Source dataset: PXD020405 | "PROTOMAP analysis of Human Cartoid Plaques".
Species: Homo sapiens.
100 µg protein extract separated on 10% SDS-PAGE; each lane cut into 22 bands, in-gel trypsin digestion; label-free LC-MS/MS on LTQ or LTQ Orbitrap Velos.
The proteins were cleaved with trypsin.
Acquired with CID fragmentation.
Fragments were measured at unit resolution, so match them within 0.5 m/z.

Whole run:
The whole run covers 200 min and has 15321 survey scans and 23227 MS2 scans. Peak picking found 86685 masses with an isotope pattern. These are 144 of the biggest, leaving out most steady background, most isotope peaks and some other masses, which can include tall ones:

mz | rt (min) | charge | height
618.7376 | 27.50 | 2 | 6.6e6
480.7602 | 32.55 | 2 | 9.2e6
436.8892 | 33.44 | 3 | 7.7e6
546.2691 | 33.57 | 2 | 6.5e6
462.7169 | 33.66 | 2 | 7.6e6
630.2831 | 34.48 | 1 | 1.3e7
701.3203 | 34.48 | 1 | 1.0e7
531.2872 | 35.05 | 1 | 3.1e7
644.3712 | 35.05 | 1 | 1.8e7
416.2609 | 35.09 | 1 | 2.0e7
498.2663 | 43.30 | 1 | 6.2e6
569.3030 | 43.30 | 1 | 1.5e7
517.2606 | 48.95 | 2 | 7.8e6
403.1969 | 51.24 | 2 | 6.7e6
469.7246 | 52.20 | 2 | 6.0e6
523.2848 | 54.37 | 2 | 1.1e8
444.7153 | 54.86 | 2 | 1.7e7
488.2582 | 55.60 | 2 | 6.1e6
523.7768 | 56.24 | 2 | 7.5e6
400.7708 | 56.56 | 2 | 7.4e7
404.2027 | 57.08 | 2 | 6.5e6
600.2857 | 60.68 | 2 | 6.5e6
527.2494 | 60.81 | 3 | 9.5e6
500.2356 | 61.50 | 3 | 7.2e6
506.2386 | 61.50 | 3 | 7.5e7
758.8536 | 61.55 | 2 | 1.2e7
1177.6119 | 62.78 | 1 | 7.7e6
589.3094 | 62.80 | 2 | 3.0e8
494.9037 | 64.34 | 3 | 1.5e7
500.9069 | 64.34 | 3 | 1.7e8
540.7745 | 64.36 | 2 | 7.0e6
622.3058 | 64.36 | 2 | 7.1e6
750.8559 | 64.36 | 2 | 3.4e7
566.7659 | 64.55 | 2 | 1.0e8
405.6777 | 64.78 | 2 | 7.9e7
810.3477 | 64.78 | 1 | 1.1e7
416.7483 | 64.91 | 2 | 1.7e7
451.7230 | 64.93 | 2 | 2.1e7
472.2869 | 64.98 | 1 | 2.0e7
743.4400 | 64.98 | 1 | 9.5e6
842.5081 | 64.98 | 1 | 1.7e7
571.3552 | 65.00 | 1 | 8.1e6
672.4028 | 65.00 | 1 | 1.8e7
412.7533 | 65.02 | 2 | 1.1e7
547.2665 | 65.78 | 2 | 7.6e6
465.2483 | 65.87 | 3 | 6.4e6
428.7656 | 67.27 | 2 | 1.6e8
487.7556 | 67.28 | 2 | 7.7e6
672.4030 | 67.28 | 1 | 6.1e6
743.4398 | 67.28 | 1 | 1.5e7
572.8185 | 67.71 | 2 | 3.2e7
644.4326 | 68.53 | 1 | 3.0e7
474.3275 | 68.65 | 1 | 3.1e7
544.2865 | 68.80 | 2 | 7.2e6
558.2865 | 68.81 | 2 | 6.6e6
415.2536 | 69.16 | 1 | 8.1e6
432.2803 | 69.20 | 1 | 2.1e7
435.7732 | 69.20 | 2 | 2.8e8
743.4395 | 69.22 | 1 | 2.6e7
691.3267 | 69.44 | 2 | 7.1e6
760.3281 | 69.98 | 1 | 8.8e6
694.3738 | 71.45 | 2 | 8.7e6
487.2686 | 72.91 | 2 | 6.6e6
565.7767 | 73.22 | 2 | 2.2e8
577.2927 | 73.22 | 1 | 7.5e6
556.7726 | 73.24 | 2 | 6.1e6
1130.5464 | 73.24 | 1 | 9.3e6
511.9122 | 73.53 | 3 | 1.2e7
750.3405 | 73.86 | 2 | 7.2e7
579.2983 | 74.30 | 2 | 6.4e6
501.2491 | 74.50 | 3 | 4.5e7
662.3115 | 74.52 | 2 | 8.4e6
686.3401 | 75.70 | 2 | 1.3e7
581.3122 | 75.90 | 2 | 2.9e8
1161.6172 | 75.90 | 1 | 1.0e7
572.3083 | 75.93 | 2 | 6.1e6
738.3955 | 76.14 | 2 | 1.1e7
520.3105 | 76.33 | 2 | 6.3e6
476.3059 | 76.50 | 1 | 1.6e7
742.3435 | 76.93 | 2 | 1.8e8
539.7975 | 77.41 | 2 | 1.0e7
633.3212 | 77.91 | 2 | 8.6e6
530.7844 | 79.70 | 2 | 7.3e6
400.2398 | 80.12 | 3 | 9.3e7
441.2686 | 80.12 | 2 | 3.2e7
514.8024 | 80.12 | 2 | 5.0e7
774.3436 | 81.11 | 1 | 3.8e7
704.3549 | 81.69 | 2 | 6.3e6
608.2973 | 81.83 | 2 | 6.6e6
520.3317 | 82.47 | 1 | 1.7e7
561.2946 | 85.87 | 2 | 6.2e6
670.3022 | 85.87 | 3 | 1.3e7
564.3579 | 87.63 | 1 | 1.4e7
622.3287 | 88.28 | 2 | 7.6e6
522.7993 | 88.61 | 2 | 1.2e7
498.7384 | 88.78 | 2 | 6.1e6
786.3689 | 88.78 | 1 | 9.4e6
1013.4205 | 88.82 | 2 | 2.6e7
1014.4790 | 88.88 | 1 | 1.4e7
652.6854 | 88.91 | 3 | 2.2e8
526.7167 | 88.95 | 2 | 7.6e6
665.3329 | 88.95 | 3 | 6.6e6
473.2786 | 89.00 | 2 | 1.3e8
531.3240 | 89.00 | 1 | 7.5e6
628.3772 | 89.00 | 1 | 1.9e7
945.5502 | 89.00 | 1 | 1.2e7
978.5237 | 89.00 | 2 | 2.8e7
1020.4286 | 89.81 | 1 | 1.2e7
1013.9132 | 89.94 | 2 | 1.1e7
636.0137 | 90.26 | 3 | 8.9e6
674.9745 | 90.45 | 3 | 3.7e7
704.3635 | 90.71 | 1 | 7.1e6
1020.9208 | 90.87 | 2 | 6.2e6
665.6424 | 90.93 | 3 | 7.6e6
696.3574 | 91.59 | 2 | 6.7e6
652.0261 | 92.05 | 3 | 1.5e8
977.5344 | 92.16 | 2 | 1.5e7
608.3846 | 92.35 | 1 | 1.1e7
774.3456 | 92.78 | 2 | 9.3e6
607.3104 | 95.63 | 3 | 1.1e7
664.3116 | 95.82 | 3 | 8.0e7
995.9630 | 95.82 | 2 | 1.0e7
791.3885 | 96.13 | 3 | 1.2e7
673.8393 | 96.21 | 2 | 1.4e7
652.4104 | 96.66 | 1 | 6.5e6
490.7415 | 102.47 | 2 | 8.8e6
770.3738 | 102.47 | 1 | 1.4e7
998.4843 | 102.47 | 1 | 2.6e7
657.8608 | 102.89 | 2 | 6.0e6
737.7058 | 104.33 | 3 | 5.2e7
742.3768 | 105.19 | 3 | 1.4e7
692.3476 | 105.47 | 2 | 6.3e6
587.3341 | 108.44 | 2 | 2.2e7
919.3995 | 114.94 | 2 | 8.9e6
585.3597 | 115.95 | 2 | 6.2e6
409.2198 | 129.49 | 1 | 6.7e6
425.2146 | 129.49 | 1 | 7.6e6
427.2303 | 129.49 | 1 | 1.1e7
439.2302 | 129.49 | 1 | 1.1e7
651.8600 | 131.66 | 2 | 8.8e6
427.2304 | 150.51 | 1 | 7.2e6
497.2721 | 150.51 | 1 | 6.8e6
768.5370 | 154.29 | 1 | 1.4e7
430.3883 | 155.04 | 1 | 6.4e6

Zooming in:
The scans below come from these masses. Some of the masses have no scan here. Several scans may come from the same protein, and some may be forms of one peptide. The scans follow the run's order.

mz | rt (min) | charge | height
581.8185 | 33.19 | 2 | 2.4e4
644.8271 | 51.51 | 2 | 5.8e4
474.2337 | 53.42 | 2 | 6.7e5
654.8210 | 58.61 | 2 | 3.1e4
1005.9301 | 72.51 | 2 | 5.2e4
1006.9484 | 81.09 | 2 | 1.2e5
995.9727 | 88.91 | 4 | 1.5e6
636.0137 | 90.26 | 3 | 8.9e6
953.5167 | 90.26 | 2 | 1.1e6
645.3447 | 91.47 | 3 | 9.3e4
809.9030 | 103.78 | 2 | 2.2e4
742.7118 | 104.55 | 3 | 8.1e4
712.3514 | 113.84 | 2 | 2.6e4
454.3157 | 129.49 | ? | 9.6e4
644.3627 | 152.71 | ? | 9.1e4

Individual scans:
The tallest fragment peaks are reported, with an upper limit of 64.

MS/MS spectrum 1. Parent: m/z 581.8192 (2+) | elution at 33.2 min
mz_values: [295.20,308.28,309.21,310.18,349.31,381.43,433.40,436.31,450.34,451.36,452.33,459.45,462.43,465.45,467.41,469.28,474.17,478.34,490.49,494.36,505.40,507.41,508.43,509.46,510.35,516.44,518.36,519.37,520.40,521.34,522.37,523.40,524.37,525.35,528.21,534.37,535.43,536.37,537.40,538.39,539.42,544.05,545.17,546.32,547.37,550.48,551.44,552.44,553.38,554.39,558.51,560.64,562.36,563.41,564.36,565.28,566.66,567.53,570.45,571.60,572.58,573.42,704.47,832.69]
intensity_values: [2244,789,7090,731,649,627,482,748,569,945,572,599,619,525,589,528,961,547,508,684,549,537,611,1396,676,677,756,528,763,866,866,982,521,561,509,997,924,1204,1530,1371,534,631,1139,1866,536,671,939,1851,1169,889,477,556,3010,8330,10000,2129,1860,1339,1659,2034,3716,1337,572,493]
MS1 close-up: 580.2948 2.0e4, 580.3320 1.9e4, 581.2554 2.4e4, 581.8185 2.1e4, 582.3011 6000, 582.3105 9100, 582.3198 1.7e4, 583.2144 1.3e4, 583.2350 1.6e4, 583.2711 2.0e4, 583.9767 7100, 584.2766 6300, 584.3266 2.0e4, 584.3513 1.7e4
Top candidate: SGADKEILTTK
Conf.: highly likely, 90%
Source protein: Ankyrin repeat domain-containing protein 40 (ANKRD40, Q6AI12)
Annotation:
* 349.31 = y3 +TTK
* 462.43 = y4 +L
* 704.47 = y6 +EI
* 474.17 = y8²⁺ +DK
* 572.58 = precursor-H2O²⁺

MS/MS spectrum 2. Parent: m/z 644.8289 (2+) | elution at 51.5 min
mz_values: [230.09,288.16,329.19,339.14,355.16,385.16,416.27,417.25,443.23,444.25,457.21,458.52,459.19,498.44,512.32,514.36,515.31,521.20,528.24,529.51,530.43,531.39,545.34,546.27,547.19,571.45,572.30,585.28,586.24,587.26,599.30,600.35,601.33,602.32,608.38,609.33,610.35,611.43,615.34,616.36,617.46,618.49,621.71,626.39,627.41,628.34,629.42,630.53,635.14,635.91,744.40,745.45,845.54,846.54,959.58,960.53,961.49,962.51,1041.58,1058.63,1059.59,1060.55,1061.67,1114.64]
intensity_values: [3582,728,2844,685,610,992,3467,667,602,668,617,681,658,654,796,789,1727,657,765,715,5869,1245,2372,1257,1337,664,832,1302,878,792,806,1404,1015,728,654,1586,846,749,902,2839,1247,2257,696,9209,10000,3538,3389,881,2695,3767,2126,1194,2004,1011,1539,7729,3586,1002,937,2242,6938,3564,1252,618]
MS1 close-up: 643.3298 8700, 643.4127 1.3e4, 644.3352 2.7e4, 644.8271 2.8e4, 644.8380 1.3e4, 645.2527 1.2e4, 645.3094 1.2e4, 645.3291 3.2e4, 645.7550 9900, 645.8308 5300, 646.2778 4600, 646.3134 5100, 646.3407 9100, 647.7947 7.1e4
Top candidate: no reliable match

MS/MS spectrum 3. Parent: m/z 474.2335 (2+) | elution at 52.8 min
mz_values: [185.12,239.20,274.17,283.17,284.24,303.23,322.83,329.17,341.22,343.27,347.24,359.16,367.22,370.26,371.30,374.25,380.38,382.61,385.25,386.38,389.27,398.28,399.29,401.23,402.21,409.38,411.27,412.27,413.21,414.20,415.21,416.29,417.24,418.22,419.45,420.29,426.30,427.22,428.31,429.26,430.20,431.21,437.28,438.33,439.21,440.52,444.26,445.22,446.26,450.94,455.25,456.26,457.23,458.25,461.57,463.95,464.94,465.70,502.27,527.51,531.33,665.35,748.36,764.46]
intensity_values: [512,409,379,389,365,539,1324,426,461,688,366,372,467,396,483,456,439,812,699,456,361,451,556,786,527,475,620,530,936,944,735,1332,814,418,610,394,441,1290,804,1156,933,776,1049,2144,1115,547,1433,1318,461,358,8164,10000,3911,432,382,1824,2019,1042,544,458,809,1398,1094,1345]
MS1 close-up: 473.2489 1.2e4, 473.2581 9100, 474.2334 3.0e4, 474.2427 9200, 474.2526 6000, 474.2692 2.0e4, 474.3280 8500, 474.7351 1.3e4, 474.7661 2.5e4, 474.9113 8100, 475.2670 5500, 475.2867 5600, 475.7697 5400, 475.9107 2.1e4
Top candidate: [Acetyl]-MELSAAAGR
Conf.: about even, 60%
Next best: DSRSAQQR (less likely, 5%)
Source protein: Putative transcriptional regulator encoded by LINC00473 (LINC00473, A8K010), if the peptide is right
Annotation (best match):
* 374.25 = y4
* 416.29 = b3 +[Acetyl]-MEL
* 398.28 = b3-H2O

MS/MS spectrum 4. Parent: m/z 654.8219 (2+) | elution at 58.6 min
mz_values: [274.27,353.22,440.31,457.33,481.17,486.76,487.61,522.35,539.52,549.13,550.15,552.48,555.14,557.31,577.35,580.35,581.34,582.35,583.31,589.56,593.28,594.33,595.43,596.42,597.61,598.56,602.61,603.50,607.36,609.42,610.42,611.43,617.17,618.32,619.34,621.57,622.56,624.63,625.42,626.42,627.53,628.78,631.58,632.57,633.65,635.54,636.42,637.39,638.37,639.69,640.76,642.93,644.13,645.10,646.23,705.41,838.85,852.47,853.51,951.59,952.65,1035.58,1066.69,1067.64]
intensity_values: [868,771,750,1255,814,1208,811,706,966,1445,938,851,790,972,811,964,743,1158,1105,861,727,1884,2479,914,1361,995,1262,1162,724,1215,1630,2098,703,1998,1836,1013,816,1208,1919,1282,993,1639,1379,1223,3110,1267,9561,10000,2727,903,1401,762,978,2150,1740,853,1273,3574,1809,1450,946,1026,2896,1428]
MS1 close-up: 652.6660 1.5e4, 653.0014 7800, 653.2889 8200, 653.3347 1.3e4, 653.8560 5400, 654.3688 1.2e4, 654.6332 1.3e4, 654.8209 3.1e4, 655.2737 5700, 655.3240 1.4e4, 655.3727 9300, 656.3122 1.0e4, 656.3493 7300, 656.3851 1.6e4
Top candidate: NKDVFQC[Propionamide]EVR
Conf.: about even, 40%
Source protein: Glia-derived nexin (SERPINE2, P07093), if the peptide is right
Annotation:
* 274.27 = y2 +VR
* 577.35 = y4 +C[Propionamide]E
* 705.41 = y5 +Q
* 353.22 = y5²⁺
* 852.47 = y6 +F
* 951.59 = y7 +V
* 1066.69 = y8 +D
* 457.33 = b4
* 1035.58 = b8
* 440.31 = b4-NH3
* 853.51 = y6 M+1
* 952.65 = y7 M+1
* 1067.64 = y8 M+1

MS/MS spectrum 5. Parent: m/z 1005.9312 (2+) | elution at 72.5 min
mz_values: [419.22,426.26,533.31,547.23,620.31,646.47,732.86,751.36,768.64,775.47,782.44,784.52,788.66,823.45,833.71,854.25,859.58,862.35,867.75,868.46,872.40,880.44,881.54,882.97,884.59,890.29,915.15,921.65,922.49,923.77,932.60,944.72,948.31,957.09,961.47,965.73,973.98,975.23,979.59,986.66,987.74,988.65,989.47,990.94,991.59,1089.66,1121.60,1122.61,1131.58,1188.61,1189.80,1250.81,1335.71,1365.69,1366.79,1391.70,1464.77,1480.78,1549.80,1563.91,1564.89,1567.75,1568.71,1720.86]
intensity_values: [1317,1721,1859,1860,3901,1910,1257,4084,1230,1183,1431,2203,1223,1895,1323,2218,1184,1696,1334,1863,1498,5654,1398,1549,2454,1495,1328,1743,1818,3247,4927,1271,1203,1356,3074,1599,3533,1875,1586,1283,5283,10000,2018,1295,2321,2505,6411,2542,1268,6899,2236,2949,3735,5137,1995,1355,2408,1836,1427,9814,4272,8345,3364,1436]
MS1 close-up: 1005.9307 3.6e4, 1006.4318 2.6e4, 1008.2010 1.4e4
Top candidate: YHALC[Carbamidomethyl]SQTQVM[Oxidation]EVGNEE
Conf.: almost certain, 99%
Source protein: Lysophosphatidic acid phosphatase type 6 (ACP6, Q9NPH0)
Annotation:
* 547.23 = y5
* 823.45 = y7 +M[Oxidation]E
* 922.49 = y8 +V
* 961.47 = b8
* 1089.66 = b9 +Q
* 1188.61 = b10 +V
* 1335.71 = b11 +M[Oxidation]
* 1464.77 = b12 +E
* 1563.91 = b13 +V
* 932.60 = b16²⁺ +GNE
* 1189.80 = b10 M+1
* 1564.89 = b13 M+1

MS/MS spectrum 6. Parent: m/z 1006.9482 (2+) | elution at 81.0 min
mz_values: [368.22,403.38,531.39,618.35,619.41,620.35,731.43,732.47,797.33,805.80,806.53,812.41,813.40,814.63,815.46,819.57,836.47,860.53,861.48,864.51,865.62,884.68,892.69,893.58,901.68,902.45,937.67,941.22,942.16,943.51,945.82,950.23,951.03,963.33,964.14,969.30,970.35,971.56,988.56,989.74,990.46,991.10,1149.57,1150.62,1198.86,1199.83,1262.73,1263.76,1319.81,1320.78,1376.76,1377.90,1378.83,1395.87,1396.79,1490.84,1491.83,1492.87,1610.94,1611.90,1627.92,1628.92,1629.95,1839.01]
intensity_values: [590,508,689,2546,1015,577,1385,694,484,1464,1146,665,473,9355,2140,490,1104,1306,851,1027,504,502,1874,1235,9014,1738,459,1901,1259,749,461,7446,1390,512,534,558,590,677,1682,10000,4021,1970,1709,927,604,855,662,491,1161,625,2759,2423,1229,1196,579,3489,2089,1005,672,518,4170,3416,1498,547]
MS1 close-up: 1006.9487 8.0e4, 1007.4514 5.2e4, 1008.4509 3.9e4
Top candidate: NPC[Propionamide]HNGGLC[Carbamidomethyl]EEISQEVR
Conf.: more likely than not, 75%
Source protein: Lactadherin (MFGE8, Q08431), if the peptide is right
Annotation:
* 403.38 = y3 +EVR
* 531.39 = y4 +Q
* 618.35 = y5 +S
* 731.43 = y6 +I
* 860.53 = y7 +E
* 989.74 = y8 +E
* 1149.57 = y9 +C[Carbamidomethyl]
* 1262.73 = y10 +L
* 1319.81 = y11 +G
* 1376.76 = y12 +G
* 1490.84 = y13 +N
* 1627.92 = y14 +H
* 814.63 = y14²⁺
* 901.68 = y15²⁺ +C[Propionamide]
* 950.23 = y16²⁺ +P
* 864.51 = b8
* 1395.87 = b12
* 1839.01 = b16
* 971.56 = y8-H2O
* 892.69 = y15-H2O²⁺
* 941.22 = y16-H2O²⁺
* 368.22 = b3-H2O
* 836.47 = a8
* 732.47 = y6 M+1
* 861.48 = y7 M+1
* 865.62 = b8 M+1
* 1150.62 = y9 M+1
* 1263.76 = y10 M+1
* 1320.78 = y11 M+1
* 1377.90 = y12 M+1
* 1396.79 = b12 M+1
* 1491.83 = y13 M+1
* 1628.92 = y14 M+1

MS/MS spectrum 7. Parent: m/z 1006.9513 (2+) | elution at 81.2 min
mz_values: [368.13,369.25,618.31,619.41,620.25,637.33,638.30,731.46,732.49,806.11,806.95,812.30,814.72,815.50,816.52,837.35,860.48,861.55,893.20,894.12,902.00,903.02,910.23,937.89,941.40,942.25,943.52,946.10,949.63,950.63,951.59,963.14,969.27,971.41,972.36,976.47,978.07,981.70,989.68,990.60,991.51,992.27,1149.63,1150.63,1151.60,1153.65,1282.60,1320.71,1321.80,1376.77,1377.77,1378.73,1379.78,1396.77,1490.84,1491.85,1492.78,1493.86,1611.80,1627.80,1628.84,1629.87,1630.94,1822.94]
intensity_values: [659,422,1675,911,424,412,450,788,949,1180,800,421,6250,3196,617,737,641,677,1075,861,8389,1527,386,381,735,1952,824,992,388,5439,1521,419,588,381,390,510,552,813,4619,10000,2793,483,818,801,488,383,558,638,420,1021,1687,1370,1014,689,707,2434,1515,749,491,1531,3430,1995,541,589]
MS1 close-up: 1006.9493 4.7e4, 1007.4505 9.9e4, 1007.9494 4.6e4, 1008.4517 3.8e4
Top candidate: NPC[Propionamide]HNGGLC[Carbamidomethyl]EEISQEVR
Conf.: more likely than not, 75%
Source protein: Lactadherin (MFGE8, Q08431), if the peptide is right
Annotation:
* 618.31 = y5
* 731.46 = y6 +I
* 860.48 = y7 +E
* 989.68 = y8 +E
* 1149.63 = y9 +C[Carbamidomethyl]
* 1376.77 = y12 +GGL
* 1490.84 = y13 +N
* 1627.80 = y14 +H
* 814.72 = y14²⁺
* 637.33 = b5
* 1153.65 = b10
* 1282.60 = b11 +E
* 971.41 = y8-H2O
* 368.13 = b3-H2O
* 1377.77 = b12-H2O
* 1378.73 = b12-H2O M+1

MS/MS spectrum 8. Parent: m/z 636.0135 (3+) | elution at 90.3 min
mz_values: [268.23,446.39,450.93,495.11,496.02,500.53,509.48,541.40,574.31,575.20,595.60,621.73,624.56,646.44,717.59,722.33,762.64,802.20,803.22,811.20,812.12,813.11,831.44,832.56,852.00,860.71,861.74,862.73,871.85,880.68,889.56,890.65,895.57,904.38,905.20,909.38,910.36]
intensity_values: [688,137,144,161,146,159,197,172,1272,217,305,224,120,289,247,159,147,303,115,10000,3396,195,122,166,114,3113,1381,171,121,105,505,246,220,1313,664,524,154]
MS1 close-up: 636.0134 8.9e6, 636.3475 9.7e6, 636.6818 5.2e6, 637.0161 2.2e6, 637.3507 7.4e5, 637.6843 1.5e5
Top candidate: VSVPTHPEAVGDASLTVVK
Conf.: almost certain, 99%
Source protein: Versican core protein (VCAN, P13611)
Annotation:
* 646.44 = y6
* 717.59 = y7 +A
* 889.56 = y9 +GD
* 811.20 = y16²⁺
* 860.71 = y17²⁺ +V
* 574.31 = y17³⁺
* 904.38 = y18²⁺ +S
* 802.20 = y16-H2O²⁺
* 268.23 = b3-H2O
* 890.65 = y9 M+1

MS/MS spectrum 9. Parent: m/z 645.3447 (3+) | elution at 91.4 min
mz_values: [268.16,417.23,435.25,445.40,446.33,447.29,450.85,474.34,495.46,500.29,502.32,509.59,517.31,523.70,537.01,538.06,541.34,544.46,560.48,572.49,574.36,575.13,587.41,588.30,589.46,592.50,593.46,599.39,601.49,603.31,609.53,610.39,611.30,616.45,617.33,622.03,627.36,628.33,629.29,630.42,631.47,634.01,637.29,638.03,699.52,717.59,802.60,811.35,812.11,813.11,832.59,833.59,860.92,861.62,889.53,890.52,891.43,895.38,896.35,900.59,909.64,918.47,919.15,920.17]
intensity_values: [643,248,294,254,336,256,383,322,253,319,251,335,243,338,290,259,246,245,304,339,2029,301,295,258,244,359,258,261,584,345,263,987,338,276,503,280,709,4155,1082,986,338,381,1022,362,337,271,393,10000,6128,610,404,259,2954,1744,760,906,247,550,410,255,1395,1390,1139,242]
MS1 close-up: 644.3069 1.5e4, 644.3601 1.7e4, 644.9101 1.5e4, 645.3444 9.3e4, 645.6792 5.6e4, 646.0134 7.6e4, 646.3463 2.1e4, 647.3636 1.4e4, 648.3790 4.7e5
Top candidate: [Formyl]-VSVPTHPEAVGDASLTVVK
Conf.: less likely, 20%
Next best: VS[Formyl]VPTHPEAVGDASLTVVK (less likely, 20%)
Source protein: Versican core protein (VCAN, P13611), if the peptide is right
Annotation (best match):
* 446.33 = y4
* 717.59 = y7 +ASL
* 832.59 = y8 +D
* 889.53 = y9 +G
* 811.35 = y16²⁺
* 860.92 = y17²⁺ +V
* 574.36 = y17³⁺
* 628.33 = y6-H2O
* 629.29 = y6-H2O M+1
* 833.59 = y8 M+1

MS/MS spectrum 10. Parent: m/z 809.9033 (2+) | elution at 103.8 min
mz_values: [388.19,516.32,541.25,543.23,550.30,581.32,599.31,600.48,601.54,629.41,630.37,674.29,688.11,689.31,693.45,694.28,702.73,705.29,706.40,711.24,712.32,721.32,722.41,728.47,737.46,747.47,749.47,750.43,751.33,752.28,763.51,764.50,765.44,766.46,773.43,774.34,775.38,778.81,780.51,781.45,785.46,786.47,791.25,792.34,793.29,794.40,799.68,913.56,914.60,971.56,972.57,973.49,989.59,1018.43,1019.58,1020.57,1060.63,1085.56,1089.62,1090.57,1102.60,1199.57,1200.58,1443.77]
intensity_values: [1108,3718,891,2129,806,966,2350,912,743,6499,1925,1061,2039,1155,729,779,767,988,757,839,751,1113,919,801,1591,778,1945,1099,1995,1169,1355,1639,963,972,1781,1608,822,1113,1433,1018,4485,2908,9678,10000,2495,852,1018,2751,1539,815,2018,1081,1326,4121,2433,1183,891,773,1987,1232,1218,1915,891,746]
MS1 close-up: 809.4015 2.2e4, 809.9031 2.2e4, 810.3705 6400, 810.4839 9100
Top candidate: FLC[Carbamidomethyl]C[Carbamidomethyl]SASYLKGRR picked at isotope +1
Conf.: highly likely, 90%
Annotation:
* 388.19 = y3 +GRR
* 516.32 = y4 +K
* 629.41 = y5 +L
* 792.34 = y6 +Y
* 599.31 = y10²⁺
* 581.32 = b4
* 1102.60 = b9
* 1443.77 = b12 +KGR
* 721.32 = b6-H2O
* 1085.56 = b9-NH3
* 630.37 = y5 M+1
* 793.29 = y6 M+1

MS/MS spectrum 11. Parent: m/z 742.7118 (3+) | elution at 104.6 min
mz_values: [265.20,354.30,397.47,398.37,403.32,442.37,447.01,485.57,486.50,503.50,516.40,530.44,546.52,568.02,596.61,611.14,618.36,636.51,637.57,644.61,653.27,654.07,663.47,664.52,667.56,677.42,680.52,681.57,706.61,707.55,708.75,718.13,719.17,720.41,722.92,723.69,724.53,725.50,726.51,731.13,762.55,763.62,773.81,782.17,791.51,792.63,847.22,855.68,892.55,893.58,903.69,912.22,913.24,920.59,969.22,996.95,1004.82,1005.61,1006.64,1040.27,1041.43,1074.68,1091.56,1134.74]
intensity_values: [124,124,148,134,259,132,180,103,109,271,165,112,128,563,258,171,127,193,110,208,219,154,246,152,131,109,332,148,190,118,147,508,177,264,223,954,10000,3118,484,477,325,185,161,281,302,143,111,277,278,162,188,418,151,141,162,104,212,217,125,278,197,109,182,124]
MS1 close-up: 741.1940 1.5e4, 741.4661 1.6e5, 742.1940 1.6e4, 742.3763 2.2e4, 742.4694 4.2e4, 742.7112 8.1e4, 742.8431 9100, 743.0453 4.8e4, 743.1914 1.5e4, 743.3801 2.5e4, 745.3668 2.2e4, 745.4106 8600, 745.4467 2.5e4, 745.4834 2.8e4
Top candidate: LGEHNIEVLEGNEQFINAAK picked at isotope +1
Conf.: highly likely, 90%
Source protein: Serine protease 1 (PRSS1, P07477) (or a close relative)
Annotation:
* 403.32 = y4
* 663.47 = y6 +FI
* 791.51 = y7 +Q
* 892.55 = b8
* 1005.61 = b9 +L
* 503.50 = b9²⁺
* 568.02 = b10²⁺ +E
* 596.61 = b11²⁺ +G
* 653.27 = b12²⁺ +N
* 718.13 = b13²⁺ +E
* 782.17 = b14²⁺ +Q
* 855.68 = b15²⁺ +F
* 912.22 = b16²⁺ +I
* 1004.82 = b18²⁺ +NA
* 1040.27 = b19²⁺ +A
* 792.63 = y7 M+1
* 893.58 = b8 M+1
* 1006.64 = b9 M+1

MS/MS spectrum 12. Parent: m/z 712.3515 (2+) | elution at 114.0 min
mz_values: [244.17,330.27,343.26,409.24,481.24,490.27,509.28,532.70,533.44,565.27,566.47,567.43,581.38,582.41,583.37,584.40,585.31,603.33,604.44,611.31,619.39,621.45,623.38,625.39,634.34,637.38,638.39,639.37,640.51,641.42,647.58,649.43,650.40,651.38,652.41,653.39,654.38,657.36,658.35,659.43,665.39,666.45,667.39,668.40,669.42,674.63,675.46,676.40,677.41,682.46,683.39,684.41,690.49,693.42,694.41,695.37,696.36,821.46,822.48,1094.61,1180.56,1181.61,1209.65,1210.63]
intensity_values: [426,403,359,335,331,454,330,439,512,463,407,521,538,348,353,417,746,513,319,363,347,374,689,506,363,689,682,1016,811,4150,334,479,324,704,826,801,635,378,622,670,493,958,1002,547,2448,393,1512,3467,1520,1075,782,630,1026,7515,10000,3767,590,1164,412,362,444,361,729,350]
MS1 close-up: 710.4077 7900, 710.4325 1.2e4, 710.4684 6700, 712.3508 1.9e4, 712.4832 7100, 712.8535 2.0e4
Top candidate: TIDSWMSIM[Oxidation]VPK
Conf.: more likely than not, 70%
Next best: TIDSWM[Oxidation]SIMVPK (less likely, 15%)
Source protein: Glia-derived nexin (SERPINE2, P07093)
Annotation (best match):
* 244.17 = y2 +PK
* 343.26 = y3 +V
* 490.27 = y4 +M[Oxidation]
* 690.49 = y6 +SI
* 1094.61 = y9 +SWM
* 1209.65 = y10 +D
* 330.27 = b3 +TID
* 1180.56 = b10
* 821.46 = y7 or b7
* 1181.61 = b10 M+1
* 1210.63 = y10 M+1

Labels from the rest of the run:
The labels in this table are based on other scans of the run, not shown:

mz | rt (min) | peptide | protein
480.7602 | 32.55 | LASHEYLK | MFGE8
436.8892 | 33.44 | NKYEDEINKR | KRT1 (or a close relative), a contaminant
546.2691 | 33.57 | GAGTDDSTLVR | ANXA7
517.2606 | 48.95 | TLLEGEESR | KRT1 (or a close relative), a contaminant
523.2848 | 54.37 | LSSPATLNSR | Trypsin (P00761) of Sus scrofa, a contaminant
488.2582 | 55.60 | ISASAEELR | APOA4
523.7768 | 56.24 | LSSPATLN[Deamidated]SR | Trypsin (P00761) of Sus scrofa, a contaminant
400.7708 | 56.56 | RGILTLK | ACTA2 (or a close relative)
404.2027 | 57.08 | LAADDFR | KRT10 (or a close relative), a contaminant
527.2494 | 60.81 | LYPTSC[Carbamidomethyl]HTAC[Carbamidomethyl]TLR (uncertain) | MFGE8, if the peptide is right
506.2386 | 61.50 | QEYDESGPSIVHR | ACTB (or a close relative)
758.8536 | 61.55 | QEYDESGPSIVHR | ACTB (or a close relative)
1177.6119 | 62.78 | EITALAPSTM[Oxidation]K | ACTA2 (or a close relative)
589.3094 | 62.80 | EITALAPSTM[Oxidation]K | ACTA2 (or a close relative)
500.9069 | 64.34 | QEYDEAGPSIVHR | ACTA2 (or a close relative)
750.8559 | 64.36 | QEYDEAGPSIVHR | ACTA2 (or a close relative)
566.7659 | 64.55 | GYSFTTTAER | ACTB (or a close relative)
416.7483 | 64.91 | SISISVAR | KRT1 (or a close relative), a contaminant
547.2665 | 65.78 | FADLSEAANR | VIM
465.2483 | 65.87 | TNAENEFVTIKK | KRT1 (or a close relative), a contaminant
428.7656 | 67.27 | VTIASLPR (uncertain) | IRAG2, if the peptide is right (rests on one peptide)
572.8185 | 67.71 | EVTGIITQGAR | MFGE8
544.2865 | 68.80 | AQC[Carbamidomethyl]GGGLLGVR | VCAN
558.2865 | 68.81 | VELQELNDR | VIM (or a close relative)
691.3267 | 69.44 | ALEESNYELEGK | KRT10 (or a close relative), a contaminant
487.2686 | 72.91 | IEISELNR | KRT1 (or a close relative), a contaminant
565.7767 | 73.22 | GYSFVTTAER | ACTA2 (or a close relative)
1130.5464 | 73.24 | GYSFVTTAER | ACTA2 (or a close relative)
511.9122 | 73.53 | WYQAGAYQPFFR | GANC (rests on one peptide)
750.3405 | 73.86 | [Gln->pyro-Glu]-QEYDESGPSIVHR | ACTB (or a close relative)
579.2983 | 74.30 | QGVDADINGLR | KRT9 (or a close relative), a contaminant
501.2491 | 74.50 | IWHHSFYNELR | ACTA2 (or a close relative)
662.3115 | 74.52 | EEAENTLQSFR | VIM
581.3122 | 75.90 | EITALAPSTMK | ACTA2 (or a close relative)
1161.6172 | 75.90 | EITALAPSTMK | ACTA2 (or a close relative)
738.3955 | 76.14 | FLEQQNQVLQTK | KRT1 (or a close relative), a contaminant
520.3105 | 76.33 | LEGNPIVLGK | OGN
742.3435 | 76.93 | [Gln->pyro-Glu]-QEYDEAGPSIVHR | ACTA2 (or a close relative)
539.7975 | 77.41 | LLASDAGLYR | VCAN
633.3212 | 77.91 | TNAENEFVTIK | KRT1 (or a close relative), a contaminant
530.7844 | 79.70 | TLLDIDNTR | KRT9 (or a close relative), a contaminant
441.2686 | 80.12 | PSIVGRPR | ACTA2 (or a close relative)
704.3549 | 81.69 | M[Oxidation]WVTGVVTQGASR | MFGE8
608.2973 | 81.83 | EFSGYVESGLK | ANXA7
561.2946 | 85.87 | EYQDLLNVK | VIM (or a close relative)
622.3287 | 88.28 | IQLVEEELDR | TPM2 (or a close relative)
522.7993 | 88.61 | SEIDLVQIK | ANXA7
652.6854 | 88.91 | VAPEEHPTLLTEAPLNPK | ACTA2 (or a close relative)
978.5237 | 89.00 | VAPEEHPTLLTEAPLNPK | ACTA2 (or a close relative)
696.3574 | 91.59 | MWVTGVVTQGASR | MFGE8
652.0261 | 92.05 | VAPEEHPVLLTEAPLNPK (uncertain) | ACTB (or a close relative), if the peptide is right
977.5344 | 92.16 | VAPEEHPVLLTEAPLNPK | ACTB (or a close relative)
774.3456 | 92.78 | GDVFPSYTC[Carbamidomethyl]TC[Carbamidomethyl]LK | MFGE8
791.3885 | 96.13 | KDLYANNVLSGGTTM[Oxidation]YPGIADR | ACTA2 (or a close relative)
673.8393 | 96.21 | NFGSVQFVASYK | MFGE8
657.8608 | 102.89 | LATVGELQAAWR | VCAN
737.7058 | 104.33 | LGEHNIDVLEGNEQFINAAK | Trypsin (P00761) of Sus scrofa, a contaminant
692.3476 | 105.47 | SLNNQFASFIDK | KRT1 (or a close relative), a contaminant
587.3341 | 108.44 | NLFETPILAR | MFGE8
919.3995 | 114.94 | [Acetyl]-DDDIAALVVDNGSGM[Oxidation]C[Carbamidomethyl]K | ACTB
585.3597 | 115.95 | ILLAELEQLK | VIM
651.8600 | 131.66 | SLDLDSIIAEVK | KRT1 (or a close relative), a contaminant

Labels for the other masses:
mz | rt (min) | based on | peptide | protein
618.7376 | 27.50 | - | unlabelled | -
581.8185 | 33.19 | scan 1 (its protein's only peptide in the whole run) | SGADKEILTTK | ANKRD40 (rests on one peptide)
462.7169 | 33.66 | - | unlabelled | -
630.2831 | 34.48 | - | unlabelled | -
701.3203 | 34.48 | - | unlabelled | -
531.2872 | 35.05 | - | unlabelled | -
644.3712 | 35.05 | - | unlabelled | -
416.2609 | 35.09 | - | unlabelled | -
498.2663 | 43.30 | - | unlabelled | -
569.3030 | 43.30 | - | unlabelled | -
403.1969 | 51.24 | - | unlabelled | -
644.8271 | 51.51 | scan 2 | unlabelled | -
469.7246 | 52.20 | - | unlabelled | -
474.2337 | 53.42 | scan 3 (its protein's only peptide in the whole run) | [Acetyl]-MELSAAAGR (uncertain) | LINC00473, if the peptide is right (rests on one peptide)
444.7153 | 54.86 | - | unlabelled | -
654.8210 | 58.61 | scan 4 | NKDVFQC[Propionamide]EVR (only a guess) | SERPINE2, if the peptide is right
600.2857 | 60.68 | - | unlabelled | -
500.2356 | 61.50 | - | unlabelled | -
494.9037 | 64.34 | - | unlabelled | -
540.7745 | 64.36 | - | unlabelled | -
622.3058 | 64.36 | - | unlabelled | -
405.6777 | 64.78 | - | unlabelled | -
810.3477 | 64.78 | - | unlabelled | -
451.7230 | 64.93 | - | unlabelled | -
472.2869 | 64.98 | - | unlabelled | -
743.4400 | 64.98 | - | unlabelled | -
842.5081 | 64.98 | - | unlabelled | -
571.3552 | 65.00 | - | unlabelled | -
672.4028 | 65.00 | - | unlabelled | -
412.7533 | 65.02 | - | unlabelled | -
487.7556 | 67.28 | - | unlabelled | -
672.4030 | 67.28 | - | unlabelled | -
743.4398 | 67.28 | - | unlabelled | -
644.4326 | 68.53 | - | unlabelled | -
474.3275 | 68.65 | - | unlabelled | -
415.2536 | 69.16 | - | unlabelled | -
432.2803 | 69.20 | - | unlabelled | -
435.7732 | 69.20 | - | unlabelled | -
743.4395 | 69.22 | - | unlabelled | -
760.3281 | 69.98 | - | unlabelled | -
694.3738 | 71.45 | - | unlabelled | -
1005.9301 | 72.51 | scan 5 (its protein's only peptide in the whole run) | YHALC[Carbamidomethyl]SQTQVM[Oxidation]EVGNEE | ACP6 (rests on one peptide)
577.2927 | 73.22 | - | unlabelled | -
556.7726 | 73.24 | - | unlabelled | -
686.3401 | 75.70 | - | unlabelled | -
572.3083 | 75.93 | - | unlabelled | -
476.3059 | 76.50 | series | likely an ethoxylated polymer, one of a series with steps of C2H4O | -
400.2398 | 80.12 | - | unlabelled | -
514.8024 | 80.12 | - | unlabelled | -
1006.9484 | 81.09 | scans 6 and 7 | NPC[Propionamide]HNGGLC[Carbamidomethyl]EEISQEVR (uncertain) | MFGE8, if the peptide is right
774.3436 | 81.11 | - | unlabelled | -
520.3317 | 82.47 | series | likely an ethoxylated polymer, one of a series with steps of C2H4O | -
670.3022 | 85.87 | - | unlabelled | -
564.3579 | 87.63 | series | likely an ethoxylated polymer, one of a series with steps of C2H4O | -
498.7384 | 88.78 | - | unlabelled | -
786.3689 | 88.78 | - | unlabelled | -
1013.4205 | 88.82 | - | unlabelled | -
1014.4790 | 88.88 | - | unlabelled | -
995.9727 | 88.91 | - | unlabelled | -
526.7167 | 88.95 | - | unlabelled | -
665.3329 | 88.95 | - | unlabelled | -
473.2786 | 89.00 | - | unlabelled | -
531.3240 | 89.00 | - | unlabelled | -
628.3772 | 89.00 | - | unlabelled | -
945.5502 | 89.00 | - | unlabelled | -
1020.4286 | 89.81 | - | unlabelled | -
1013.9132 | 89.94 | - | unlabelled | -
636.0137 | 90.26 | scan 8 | VSVPTHPEAVGDASLTVVK | VCAN
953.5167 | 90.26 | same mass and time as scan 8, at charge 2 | VSVPTHPEAVGDASLTVVK | VCAN
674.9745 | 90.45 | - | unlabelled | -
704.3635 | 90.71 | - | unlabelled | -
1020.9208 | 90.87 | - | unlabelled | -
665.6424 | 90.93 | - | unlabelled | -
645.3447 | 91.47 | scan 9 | [Formyl]-VSVPTHPEAVGDASLTVVK (only a guess) | VCAN, if the peptide is right
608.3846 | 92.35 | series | likely an ethoxylated polymer, one of a series with steps of C2H4O | -
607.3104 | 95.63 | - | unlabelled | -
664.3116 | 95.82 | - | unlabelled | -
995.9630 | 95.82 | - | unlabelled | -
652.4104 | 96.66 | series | likely an ethoxylated polymer, one of a series with steps of C2H4O | -
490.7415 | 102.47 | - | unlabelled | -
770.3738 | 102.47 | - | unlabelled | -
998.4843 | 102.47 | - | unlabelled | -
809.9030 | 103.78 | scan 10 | FLC[Carbamidomethyl]C[Carbamidomethyl]SASYLKGRR picked at isotope +1 | -
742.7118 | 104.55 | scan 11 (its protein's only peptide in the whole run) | LGEHNIEVLEGNEQFINAAK picked at isotope +1 | PRSS1 (or a close relative) (rests on one peptide)
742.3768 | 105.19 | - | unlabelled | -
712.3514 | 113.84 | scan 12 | TIDSWMSIM[Oxidation]VPK (site uncertain) | SERPINE2
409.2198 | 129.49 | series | likely an ethoxylated polymer, one of a series with steps of C2H4O | -
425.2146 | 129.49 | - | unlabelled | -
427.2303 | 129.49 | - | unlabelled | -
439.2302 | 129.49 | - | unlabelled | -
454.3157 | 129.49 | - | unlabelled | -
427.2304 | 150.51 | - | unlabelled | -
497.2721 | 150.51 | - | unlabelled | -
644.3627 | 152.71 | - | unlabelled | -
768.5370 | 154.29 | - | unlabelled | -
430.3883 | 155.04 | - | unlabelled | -